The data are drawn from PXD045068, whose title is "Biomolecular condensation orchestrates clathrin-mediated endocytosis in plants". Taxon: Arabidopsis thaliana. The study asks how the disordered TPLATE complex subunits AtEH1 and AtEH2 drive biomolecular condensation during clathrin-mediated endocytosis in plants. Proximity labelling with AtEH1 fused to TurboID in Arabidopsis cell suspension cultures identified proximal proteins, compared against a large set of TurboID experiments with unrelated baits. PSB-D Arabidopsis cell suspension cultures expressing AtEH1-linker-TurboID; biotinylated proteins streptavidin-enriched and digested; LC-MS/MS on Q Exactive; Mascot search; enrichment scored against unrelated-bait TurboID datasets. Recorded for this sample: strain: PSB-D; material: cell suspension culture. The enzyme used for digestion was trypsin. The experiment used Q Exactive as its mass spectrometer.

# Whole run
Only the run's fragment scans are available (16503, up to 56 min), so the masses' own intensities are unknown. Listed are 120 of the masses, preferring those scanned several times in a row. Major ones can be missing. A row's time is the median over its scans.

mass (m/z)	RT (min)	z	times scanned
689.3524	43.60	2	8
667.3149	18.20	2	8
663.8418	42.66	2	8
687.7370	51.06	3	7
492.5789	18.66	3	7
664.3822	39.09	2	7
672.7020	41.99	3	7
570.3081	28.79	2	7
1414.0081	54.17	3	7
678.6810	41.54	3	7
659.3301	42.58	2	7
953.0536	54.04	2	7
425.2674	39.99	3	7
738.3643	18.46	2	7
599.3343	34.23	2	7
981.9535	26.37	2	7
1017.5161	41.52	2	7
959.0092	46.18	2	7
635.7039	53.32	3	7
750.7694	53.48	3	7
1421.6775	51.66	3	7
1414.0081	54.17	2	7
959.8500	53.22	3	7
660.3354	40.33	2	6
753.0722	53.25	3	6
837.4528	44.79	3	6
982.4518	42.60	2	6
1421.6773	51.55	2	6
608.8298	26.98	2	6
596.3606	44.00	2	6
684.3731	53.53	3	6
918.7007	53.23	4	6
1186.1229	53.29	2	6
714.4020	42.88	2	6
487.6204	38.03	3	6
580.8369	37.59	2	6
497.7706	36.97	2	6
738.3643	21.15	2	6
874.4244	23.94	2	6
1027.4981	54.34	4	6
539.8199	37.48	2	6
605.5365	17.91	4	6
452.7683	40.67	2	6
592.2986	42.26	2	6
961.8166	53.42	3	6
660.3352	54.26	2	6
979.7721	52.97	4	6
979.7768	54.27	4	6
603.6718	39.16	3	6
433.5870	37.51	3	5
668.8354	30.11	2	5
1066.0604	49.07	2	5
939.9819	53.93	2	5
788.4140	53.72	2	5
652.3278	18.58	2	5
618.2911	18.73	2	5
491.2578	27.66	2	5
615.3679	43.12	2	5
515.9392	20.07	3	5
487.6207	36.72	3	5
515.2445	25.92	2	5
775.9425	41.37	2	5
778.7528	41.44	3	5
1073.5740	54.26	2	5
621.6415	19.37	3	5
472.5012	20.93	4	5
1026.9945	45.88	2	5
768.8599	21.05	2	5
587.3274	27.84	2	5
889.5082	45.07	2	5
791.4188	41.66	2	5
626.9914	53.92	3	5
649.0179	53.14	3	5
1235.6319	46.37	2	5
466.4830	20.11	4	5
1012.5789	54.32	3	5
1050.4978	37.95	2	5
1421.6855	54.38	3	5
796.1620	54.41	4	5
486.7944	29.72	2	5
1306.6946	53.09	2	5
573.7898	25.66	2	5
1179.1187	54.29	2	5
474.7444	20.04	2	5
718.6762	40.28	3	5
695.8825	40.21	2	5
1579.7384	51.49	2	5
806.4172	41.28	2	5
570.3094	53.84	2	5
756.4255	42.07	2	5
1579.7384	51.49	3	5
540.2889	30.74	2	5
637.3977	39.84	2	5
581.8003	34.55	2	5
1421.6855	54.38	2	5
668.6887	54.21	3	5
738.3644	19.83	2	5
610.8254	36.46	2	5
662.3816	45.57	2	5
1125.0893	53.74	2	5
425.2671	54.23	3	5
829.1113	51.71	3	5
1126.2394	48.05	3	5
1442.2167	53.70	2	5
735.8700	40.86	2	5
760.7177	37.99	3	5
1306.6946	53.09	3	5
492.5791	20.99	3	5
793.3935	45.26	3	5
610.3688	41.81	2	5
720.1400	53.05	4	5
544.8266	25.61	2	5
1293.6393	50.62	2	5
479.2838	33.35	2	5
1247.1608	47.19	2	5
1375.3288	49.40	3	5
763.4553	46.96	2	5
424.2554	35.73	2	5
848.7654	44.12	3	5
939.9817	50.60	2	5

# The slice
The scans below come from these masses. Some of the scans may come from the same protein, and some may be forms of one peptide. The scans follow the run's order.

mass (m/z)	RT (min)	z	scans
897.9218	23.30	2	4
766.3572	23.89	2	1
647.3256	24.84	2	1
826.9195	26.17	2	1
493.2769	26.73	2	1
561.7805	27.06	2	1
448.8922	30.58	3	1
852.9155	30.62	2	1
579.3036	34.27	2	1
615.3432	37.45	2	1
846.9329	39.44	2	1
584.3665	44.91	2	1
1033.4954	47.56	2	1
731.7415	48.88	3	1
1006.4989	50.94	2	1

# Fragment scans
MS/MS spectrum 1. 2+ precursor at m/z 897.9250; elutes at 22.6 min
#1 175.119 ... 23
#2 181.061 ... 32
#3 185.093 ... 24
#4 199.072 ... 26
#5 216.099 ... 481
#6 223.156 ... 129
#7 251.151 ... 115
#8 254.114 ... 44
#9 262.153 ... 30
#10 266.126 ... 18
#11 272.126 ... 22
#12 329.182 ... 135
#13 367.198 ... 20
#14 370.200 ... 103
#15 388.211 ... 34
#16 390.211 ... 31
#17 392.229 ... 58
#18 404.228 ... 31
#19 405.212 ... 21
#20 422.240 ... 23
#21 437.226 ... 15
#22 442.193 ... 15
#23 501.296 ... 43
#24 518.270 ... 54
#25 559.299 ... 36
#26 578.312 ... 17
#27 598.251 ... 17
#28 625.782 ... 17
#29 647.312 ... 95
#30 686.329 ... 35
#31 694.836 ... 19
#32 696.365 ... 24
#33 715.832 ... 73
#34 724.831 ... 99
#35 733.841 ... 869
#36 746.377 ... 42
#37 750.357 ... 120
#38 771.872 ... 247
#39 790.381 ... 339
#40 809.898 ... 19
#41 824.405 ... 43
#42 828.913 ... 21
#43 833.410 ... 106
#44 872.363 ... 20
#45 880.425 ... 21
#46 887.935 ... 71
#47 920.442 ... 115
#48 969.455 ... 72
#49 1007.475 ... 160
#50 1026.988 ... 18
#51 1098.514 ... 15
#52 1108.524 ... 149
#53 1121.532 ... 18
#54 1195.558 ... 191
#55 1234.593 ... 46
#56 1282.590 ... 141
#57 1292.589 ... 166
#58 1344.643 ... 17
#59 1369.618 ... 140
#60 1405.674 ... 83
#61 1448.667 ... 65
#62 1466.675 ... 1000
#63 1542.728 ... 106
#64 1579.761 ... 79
ID: SQLPSSSTSSSVEQQSR
Estimated probability: 0.99
Fragment assignments:
175.119	y1
185.093	internal PS
199.072	b2-17
216.099	b2
254.114	internal PSS-18
262.153	y2
272.126	internal PSS
329.182	b3
390.211	y3
518.270	y4
647.312	y5
724.831	y14-18(2+)
733.841	y14(2+)
746.377	y6
790.381	y15(2+)
833.410	y7
920.442	y8
1007.475	y9
1108.524	y10
1195.558	y11
1282.590	y12
1369.618	y13
1448.667	y14-18
1466.675	y14
1579.761	y15
Probably co-isolated: HIHIWHGSEHHQFK (2+), giving b2 251.151, b3 388.211, y3 422.240, b4 501.296, y4 559.299, y8 969.455, b10 1234.593, y10 1292.589, y11 1405.674, y12 1542.728

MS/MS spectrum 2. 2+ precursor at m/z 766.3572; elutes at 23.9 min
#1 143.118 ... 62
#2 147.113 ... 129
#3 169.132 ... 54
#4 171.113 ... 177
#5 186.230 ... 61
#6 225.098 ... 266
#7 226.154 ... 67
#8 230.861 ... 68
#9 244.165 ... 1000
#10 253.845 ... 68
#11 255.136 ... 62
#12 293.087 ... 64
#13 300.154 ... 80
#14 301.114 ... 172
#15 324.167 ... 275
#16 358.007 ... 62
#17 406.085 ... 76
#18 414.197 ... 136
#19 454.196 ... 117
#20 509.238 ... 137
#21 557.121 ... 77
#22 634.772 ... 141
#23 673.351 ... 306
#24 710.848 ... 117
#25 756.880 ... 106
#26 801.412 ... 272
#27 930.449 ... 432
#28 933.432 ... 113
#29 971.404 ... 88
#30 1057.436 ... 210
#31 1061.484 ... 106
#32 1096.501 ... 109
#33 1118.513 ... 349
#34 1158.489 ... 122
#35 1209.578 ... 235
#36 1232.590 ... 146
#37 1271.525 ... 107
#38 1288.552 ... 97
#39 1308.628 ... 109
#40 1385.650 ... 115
ID: LGENGMEQSENVPK
Estimated probability: 0.99
Fragment assignments:
143.118	a2
147.113	y1
171.113	b2
226.154	y2-18
244.165	y2
300.154	b3
301.114	internal GEN
414.197	b4
454.196	b5-17
673.351	y6
801.412	y7
930.449	y8
1057.436	b10-18
1061.484	y9
1118.513	y10
1271.525	b12-17
1288.552	b12

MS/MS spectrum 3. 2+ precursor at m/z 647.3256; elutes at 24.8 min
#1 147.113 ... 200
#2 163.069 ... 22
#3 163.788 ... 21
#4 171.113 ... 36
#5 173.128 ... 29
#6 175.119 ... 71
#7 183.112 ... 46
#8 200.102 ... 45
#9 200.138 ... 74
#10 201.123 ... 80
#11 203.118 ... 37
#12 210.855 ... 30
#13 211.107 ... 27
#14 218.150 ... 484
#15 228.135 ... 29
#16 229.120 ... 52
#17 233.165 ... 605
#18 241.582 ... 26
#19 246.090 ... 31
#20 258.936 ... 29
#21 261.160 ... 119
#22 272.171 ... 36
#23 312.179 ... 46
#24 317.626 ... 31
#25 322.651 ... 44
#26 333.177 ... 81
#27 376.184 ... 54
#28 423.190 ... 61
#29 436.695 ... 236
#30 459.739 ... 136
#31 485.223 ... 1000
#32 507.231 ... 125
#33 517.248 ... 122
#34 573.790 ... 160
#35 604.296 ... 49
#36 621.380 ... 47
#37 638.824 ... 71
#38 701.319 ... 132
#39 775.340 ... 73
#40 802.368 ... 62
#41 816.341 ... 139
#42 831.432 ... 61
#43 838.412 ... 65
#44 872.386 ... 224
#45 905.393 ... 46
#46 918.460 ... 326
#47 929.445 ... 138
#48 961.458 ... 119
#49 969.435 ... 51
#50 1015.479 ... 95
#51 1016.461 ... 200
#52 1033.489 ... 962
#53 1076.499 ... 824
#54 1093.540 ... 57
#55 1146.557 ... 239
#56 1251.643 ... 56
ID: FLDSNLRDDAK
Estimated probability: 0.99
Fragment assignments:
147.113	y1
200.138	y2-18
201.123	y2-17
218.150	y2
228.135	internal NL
229.120	internal LD
233.165	a2
261.160	b2
333.177	y3
376.184	b3
459.739	y8(2+)
517.248	y9(2+)
573.790	y10(2+)
831.432	y7
918.460	y8
1015.479	y9-18
1016.461	y9-17
1033.489	y9
1076.499	b9

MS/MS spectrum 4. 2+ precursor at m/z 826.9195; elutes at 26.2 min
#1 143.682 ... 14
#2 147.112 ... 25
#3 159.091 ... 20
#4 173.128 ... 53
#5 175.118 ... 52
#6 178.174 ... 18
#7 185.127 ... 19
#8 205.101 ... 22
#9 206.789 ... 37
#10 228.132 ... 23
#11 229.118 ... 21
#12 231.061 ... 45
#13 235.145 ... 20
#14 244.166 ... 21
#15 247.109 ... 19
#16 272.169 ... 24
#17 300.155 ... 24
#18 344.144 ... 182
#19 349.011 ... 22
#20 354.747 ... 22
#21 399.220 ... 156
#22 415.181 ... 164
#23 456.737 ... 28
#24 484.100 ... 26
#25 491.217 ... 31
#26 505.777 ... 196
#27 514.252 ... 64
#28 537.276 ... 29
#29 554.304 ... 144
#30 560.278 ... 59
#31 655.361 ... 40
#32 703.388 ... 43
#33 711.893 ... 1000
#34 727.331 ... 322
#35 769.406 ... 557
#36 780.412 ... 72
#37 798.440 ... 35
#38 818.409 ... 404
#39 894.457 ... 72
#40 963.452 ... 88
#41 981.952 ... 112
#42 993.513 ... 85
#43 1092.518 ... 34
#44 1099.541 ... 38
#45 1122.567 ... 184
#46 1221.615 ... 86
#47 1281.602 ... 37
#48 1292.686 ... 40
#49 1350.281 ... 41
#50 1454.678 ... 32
ID: DDLAVEVNSRPGAGPR
Estimated probability: 0.99
Fragment assignments:
175.118	y1
185.127	internal LA
229.118	internal DL
231.061	b2
272.169	y2
300.155	internal DLA
344.144	b3
399.220	y8(2+)
415.181	b4
505.777	y10(2+)
514.252	b5
537.276	y6-17
554.304	y6
711.893	y14(2+)
769.406	y15(2+)
780.412	y8-17
818.409	parent-17(2+)
894.457	y9-17
993.513	y10-17
1099.541	b10
1122.567	y11-17

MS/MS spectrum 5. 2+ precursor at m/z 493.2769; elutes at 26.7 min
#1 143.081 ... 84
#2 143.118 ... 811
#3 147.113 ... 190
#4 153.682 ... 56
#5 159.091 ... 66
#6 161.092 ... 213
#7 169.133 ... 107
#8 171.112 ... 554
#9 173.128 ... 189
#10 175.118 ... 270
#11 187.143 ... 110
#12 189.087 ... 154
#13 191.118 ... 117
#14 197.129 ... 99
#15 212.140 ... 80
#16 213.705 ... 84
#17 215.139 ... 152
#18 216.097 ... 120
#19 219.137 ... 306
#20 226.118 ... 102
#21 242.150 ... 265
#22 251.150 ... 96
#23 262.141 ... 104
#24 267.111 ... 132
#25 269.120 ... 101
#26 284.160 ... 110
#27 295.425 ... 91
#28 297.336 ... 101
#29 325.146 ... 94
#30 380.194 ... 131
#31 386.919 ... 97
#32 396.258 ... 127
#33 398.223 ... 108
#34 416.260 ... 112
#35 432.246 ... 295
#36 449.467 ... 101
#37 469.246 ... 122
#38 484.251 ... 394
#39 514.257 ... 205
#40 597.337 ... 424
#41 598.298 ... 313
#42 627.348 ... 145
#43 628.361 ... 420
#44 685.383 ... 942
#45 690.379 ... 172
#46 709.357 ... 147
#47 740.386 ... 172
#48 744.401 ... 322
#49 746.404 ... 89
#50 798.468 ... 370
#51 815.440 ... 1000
ID: GLAFLHEAK
Estimated probability: 0.99
Fragment assignments:
143.118	a2
147.113	y1
171.112	b2
242.150	b3
380.194	internal LHE
484.251	y4
597.337	y5
744.401	y6
815.440	y7

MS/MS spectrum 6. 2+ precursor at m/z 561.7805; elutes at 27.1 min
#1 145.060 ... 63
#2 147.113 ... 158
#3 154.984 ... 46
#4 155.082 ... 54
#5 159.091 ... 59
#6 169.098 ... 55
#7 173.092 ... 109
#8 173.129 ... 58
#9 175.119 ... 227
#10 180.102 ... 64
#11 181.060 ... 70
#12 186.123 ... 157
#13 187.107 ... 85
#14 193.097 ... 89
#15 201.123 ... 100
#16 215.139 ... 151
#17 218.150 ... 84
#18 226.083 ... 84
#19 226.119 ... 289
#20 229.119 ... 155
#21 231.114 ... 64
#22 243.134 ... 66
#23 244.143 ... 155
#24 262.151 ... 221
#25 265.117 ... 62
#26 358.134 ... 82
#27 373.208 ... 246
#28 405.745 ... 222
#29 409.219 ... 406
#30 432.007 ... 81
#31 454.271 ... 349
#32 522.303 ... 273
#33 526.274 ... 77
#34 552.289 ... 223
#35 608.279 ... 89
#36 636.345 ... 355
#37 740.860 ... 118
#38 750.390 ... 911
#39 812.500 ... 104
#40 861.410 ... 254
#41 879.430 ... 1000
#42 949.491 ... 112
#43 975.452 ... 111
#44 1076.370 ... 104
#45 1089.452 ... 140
ID: GSVENNLFSR
Estimated probability: 0.99
Fragment assignments:
145.060	b2
169.098	internal SV-18
175.119	y1
187.107	internal SV
201.123	internal VE-28
226.119	b3-18
229.119	internal VE
244.143	y2-18
262.151	y2
358.134	internal ENN
409.219	y3
522.303	y4
636.345	y5
750.390	y6
861.410	b8
879.430	y7

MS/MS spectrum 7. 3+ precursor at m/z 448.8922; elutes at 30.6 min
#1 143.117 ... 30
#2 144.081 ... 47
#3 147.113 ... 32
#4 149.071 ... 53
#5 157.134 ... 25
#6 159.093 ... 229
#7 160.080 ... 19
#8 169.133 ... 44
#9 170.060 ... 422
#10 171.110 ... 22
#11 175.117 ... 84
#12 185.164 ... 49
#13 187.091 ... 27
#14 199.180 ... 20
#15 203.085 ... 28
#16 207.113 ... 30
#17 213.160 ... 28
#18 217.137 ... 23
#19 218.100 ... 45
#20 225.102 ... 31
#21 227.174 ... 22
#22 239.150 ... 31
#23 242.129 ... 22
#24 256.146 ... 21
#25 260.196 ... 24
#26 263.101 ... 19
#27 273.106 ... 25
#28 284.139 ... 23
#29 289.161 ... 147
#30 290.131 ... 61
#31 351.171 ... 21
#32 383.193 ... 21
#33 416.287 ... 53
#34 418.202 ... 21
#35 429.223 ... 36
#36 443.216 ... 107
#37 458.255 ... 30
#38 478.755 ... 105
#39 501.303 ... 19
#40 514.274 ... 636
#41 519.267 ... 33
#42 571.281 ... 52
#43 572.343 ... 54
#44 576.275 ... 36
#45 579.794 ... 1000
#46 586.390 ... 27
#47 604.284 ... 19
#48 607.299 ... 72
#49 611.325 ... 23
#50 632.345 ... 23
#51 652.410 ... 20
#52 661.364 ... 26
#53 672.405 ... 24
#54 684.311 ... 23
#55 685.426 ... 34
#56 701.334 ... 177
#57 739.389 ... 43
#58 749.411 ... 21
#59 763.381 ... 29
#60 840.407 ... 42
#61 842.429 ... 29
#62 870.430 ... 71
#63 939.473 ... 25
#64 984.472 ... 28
ID: WMAVRPWENR
Estimated probability: 0.99
Fragment assignments:
159.093	W immonium
175.117	y1
203.085	internal MA
256.146	internal PW-28
284.139	internal PW
289.161	y2
290.131	a2
351.171	y5(2+)
418.202	y3
429.223	y6(2+)
443.216	parent-17(3+)
458.255	internal MAVR
478.755	y7(2+)
514.274	y8(2+)
571.281	y9-17(2+)
579.794	y9(2+)
604.284	y4
684.311	y5-17
701.334	y5
840.407	y6-17
939.473	y7-17

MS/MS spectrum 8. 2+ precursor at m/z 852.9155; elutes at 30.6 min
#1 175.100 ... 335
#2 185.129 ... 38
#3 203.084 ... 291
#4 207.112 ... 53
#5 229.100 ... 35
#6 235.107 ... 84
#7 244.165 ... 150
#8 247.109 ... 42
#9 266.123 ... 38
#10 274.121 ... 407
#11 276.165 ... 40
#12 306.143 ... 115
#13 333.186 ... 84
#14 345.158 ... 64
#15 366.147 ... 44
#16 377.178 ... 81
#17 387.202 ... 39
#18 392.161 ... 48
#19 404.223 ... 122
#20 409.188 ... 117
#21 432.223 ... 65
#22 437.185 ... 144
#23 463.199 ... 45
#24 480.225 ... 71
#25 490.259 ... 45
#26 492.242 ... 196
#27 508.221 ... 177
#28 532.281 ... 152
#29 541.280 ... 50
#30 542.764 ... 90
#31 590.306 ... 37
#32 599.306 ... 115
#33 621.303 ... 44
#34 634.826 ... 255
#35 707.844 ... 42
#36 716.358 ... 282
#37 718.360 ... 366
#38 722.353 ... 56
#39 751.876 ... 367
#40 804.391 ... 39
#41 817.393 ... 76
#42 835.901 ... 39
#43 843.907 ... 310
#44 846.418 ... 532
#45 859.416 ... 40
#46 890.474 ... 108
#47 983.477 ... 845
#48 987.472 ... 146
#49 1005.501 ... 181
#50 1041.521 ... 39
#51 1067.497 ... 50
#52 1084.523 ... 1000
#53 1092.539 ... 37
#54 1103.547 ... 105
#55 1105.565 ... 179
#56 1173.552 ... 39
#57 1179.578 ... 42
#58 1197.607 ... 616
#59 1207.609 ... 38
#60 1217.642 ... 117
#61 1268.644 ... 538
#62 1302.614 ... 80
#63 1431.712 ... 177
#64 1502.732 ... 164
ID: AMAYALTHQWQAGTR
Estimated probability: 0.99
Fragment assignments:
185.129	internal AL
203.084	b2
207.112	internal AY-28
235.107	internal AY
266.123	internal HQ
274.121	b3
276.165	y2
306.143	internal AYA
333.186	y3
366.147	internal MAY
404.223	y4
409.188	a4
437.185	b4
480.225	a5
492.242	y8(2+)
508.221	b5
532.281	y5
542.764	y9(2+)
590.306	y10-18(2+)
599.306	y10(2+)
621.303	b6
634.826	y11(2+)
707.844	y12-17(2+)
716.358	y12(2+)
718.360	y6
722.353	b7
751.876	y13(2+)
817.393	y14(2+)
843.907	parent-18(2+)
846.418	y7
859.416	b8
983.477	y8
987.472	b9
1067.497	y9-17
1084.523	y9
1173.552	b10
1197.607	y10
1268.644	y11
1431.712	y12
1502.732	y13

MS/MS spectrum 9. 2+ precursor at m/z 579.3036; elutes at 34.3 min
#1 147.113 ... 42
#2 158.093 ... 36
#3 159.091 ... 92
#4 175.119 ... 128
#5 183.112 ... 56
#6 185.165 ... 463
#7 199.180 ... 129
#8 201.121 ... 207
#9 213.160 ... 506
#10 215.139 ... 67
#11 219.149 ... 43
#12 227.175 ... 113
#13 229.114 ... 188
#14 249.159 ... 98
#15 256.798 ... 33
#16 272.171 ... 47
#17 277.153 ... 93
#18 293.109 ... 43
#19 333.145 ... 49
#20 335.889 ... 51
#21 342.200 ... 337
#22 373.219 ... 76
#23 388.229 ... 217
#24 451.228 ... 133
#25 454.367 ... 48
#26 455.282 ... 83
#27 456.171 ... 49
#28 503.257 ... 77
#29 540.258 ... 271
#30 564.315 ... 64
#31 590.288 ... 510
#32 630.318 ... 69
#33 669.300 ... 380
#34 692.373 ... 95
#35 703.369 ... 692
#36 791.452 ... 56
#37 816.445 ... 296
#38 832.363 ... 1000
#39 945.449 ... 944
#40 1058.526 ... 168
ID: VLIYEYMAR
Estimated probability: 0.99
Fragment assignments:
158.093	y1-17
175.119	y1
185.165	a2
199.180	internal LI-28
213.160	b2
227.175	internal LI
249.159	internal IY-28
277.153	internal IY
456.171	internal YEY
540.258	y4
669.300	y5
832.363	y6
945.449	y7
1058.526	y8

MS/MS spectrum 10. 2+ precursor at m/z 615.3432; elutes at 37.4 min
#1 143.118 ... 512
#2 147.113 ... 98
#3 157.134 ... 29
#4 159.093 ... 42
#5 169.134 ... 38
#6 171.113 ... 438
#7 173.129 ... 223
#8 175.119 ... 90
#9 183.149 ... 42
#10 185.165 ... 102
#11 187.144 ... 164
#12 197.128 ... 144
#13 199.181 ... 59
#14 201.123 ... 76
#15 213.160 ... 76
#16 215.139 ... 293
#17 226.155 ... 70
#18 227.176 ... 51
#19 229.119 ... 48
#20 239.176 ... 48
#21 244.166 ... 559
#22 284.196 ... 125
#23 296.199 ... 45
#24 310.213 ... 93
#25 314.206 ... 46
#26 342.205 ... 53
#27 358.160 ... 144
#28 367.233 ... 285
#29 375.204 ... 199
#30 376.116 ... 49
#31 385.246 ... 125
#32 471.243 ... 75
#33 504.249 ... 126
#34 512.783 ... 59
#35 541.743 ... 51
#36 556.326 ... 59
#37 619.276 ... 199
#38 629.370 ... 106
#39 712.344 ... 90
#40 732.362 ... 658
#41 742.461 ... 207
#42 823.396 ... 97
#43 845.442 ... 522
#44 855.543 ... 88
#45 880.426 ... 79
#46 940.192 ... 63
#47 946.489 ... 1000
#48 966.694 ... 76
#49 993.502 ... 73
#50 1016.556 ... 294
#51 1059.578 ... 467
ID: AVITIIDEMPK
Estimated probability: 0.99
Fragment assignments:
143.118	a2
147.113	y1
171.113	b2
185.165	internal VI-28
187.144	internal IT-28
197.128	internal IT-18
199.181	internal II-28
201.123	internal ID-28
213.160	internal VI
215.139	internal IT
226.155	y2-18
227.176	internal II
229.119	internal ID
244.166	y2
284.196	b3
296.199	internal VIT-18
314.206	internal VIT
342.205	internal IID
358.160	internal IDE
367.233	b4-18
375.204	y3
376.116	internal DEM
385.246	b4
471.243	internal IIDE
504.249	y4
619.276	y5
732.362	y6
845.442	y7
946.489	y8
1059.578	y9

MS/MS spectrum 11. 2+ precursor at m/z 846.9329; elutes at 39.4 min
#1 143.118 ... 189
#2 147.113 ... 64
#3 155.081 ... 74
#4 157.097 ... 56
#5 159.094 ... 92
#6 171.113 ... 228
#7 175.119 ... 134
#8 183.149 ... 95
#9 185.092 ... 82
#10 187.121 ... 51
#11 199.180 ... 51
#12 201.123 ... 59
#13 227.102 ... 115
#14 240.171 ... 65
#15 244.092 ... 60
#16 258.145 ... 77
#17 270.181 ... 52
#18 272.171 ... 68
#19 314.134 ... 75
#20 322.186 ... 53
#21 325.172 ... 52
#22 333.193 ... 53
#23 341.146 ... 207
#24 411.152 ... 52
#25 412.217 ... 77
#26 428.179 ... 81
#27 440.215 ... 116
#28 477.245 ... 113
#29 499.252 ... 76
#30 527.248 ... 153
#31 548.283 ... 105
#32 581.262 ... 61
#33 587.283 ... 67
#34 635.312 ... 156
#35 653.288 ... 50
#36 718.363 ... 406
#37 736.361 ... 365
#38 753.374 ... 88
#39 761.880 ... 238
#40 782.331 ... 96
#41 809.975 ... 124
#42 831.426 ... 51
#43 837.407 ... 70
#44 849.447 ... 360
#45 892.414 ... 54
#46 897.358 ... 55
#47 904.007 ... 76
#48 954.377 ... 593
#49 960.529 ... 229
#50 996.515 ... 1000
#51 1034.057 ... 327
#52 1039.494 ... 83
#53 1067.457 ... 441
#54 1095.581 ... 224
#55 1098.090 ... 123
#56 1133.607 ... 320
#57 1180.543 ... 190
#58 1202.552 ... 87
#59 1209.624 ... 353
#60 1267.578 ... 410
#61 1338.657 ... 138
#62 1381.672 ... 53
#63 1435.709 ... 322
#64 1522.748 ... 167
ID: AVSPENVFITSAGSWK
Estimated probability: 0.99
Fragment assignments:
143.118	a2
147.113	y1
157.097	internal SP-28
159.094	W immonium
171.113	b2
185.092	internal SP
227.102	internal PE
244.092	internal EN
258.145	b3
314.134	internal SPE
333.193	y2
341.146	internal PEN
428.179	internal SPEN
440.215	internal PENV
477.245	y4
548.283	y5
581.262	b6-17
587.283	internal PENVF
635.312	y6
718.363	y13(2+)
736.361	y7
753.374	y14-17(2+)
761.880	y14(2+)
831.426	y8-18
849.447	y8
996.515	y9
1095.581	y10
1209.624	y11
1338.657	y12
1435.709	y13
1522.748	y14

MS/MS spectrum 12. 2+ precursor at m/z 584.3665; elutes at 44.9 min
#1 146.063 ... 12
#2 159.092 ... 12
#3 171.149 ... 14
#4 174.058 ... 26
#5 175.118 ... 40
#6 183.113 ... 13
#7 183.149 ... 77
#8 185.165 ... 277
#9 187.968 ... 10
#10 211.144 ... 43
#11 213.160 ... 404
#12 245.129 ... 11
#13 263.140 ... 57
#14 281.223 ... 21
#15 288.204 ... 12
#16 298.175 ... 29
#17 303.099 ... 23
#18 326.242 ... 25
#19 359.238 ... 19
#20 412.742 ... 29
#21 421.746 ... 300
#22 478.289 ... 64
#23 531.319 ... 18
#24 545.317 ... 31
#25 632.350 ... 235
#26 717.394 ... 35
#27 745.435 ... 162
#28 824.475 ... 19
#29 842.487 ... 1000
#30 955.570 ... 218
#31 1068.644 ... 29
ID: VLLPLSWAIR
Estimated probability: 0.99
Fragment assignments:
159.092	W immonium
175.118	y1
183.149	internal LP-28
185.165	a2
211.144	internal LP
213.160	b2
288.204	y2
298.175	internal PLS
326.242	b3
359.238	y3
412.742	y7-18(2+)
421.746	y7(2+)
478.289	y8(2+)
545.317	y4
632.350	y5
745.435	y6
824.475	y7-18
842.487	y7
955.570	y8
1068.644	y9

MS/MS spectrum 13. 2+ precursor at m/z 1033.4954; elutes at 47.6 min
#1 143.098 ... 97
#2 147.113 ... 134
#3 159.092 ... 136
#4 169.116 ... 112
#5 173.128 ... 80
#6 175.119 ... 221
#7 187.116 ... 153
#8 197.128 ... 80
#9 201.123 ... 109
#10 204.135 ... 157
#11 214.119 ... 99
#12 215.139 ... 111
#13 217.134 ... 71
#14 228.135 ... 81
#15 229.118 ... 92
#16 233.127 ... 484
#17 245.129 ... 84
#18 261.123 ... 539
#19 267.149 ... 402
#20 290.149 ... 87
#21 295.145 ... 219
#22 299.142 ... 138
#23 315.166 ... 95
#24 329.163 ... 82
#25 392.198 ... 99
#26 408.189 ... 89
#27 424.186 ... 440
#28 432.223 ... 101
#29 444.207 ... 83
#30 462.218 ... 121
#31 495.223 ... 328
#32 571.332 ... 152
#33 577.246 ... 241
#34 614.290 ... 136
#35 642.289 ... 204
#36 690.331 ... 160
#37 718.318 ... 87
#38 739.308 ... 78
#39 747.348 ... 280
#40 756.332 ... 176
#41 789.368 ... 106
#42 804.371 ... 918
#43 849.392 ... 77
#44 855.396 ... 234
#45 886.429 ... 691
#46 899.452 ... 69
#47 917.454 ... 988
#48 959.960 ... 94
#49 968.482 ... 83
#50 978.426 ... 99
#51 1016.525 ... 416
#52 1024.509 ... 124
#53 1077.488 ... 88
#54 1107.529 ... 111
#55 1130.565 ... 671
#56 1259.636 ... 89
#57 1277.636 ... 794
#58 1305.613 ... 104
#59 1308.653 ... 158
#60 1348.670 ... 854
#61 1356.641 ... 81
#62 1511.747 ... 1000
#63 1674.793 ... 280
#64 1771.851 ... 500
ID: FFPYYAFNVLGGLDEEGK
Estimated probability: 0.99
Fragment assignments:
147.113	y1
201.123	internal LD-28
204.135	y2
214.119	internal NV
217.134	internal FP-28
228.135	internal LGG
229.118	internal LD
233.127	internal PY-28
245.129	internal FP
261.123	internal PY
267.149	a2
295.145	b2
315.166	y3-18
392.198	b3
408.189	internal FPY
424.186	internal PYY
432.223	internal AFNV
444.207	y4-18
462.218	y4
495.223	internal PYYA
577.246	y5
642.289	internal PYYAF
690.331	y6
718.318	b5
747.348	y7
756.332	internal PYYAFN
789.368	b6
804.371	y8
886.429	y16(2+)
899.452	y9-18
917.454	y9
959.960	y17(2+)
1016.525	y10
1130.565	y11
1259.636	y12-18
1277.636	y12
1348.670	y13
1511.747	y14
1674.793	y15
1771.851	y16

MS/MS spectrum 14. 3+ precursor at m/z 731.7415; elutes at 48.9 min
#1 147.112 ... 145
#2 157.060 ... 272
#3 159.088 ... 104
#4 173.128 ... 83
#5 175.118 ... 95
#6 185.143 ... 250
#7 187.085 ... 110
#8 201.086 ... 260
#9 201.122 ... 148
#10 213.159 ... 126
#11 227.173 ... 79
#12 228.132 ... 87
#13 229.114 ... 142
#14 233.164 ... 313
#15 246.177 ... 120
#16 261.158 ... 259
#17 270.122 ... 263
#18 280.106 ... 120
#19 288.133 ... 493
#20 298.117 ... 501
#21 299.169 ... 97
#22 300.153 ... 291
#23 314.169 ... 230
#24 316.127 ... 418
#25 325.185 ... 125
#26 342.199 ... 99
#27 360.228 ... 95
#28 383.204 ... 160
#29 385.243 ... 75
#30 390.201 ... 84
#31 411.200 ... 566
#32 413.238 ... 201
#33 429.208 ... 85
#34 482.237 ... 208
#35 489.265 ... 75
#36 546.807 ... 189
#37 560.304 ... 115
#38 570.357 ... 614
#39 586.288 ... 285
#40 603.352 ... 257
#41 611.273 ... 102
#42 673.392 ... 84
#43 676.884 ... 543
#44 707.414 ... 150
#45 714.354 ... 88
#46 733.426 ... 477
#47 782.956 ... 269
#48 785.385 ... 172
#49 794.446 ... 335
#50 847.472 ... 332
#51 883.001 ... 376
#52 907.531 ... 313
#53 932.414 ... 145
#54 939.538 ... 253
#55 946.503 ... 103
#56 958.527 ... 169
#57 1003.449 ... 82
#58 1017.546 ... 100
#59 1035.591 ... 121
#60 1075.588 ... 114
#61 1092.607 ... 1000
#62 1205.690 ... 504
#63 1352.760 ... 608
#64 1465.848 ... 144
ID: EWLAEVIFLGQLSHPNLVK
Estimated probability: 0.99
Fragment assignments:
147.112	y1
159.088	W immonium
173.128	internal LS-28
201.086	internal AE
201.122	internal LS
213.159	internal VI
228.132	internal NL
233.164	internal IF-28
246.177	y2
261.158	internal IF
288.133	a2
298.117	b2-18
299.169	internal LGQ
300.153	internal AEV
314.169	internal LAE
316.127	b2
325.185	internal PNL
342.199	internal EVI
360.228	internal VIF
411.200	b3-18
413.238	internal LAEV
429.208	b3
482.237	b4-18
489.265	internal EVIF
546.807	y10(2+)
570.357	y5
603.352	y11(2+)
611.273	b5-18
676.884	y12(2+)
707.414	y6
733.426	y13(2+)
782.956	y14(2+)
794.446	y7
847.472	y15(2+)
883.001	y16(2+)
907.531	y8
939.538	y17(2+)
1035.591	y9
1075.588	y10-17
1092.607	y10
1205.690	y11
1352.760	y12
1465.848	y13

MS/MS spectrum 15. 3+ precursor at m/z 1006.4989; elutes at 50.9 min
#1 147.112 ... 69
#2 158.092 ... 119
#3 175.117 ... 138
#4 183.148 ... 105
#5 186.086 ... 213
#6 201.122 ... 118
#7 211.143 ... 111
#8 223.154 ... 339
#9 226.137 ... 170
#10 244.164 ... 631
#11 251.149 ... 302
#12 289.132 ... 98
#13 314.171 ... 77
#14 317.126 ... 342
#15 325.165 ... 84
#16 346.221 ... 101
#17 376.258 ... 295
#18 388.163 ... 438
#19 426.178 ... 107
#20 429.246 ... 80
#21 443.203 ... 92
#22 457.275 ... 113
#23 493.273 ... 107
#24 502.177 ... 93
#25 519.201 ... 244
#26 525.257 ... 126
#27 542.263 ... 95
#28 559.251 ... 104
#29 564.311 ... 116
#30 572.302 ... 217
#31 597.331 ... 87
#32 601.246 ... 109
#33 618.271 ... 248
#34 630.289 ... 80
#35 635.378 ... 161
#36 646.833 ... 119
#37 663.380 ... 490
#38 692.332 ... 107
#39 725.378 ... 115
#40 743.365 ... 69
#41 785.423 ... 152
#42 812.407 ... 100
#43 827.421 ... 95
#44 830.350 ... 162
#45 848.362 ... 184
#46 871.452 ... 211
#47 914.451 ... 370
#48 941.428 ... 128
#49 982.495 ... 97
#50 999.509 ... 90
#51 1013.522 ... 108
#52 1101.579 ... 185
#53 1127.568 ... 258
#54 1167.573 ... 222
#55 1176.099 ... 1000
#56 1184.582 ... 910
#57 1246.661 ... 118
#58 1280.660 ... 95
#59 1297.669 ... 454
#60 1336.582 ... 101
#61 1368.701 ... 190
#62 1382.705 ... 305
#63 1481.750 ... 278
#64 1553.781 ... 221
ID: NAMAMVTEPLFASVANALGNVENVDNVPK selected as M+2
Estimated probability: 0.90
Not ruled out: NAMAMVTEPLFASVAN(deam)ALGNVENVDNVPK selected as M+1, probability 0.10
Fragment assignments (top candidate):
147.112	y1
158.092	a2
183.148	internal PL-28
186.086	b2
201.122	internal VT
211.143	internal PL
244.164	y2
289.132	a3
317.126	b3
388.163	b4
429.246	internal PLFA
457.275	y4
502.177	b5-17
519.201	b5
572.302	y5
601.246	b6-17
618.271	b6
830.350	b8-18
848.362	b8
914.451	y8
1013.522	y9
1127.568	y10
1184.582	y11
1297.669	y12
1368.701	y13
1553.781	y15

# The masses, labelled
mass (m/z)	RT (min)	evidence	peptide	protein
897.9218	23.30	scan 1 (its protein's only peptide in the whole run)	SQLPSSSTSSSVEQQSR	hypothetical protein (A0A7G2DWB9) (rests on one peptide)
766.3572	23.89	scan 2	LGENGMEQSENVPK	IQD5
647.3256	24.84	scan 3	FLDSNLRDDAK	IQD5
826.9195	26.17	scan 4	DDLAVEVNSRPGAGPR	IQD5
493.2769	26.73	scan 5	GLAFLHEAK	PBL16
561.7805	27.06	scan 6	GSVENNLFSR	PBL16
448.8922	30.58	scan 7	WMAVRPWENR	IQD5
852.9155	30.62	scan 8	AMAYALTHQWQAGTR	IQD5
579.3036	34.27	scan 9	VLIYEYMAR	PBL16
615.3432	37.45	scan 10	AVITIIDEMPK	PBL16
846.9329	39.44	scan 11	AVSPENVFITSAGSWK	SCYL2A
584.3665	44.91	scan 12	VLLPLSWAIR	PBL16
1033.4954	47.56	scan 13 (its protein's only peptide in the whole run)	FFPYYAFNVLGGLDEEGK	PBF1 (rests on one peptide)
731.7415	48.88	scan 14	EWLAEVIFLGQLSHPNLVK	PBL16
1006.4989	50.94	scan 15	NAMAMVTEPLFASVANALGNVENVDNVPK selected as M+2	SCYL2A

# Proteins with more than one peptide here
- Scans 2, 3, 4, 7 and 8: 5 peptides of Protein IQ-DOMAIN 5 (IQD5, F4J061). These scans cover residues 210-224, 247-281 and 336-351 of its 422 residues.
- Scans 5, 6, 9, 10, 12 and 14: 6 peptides of Probable serine/threonine-protein kinase PBL16 (PBL16, Q9FM85). These scans cover residues 126-144, 156-184, 194-202 and 375-385 of its 408 residues.
- Scans 11 and 15: 2 peptides of SCY1-like protein 2 A (SCYL2A, F4I313). These scans cover residues 131-159 and 195-210 of its 913 residues.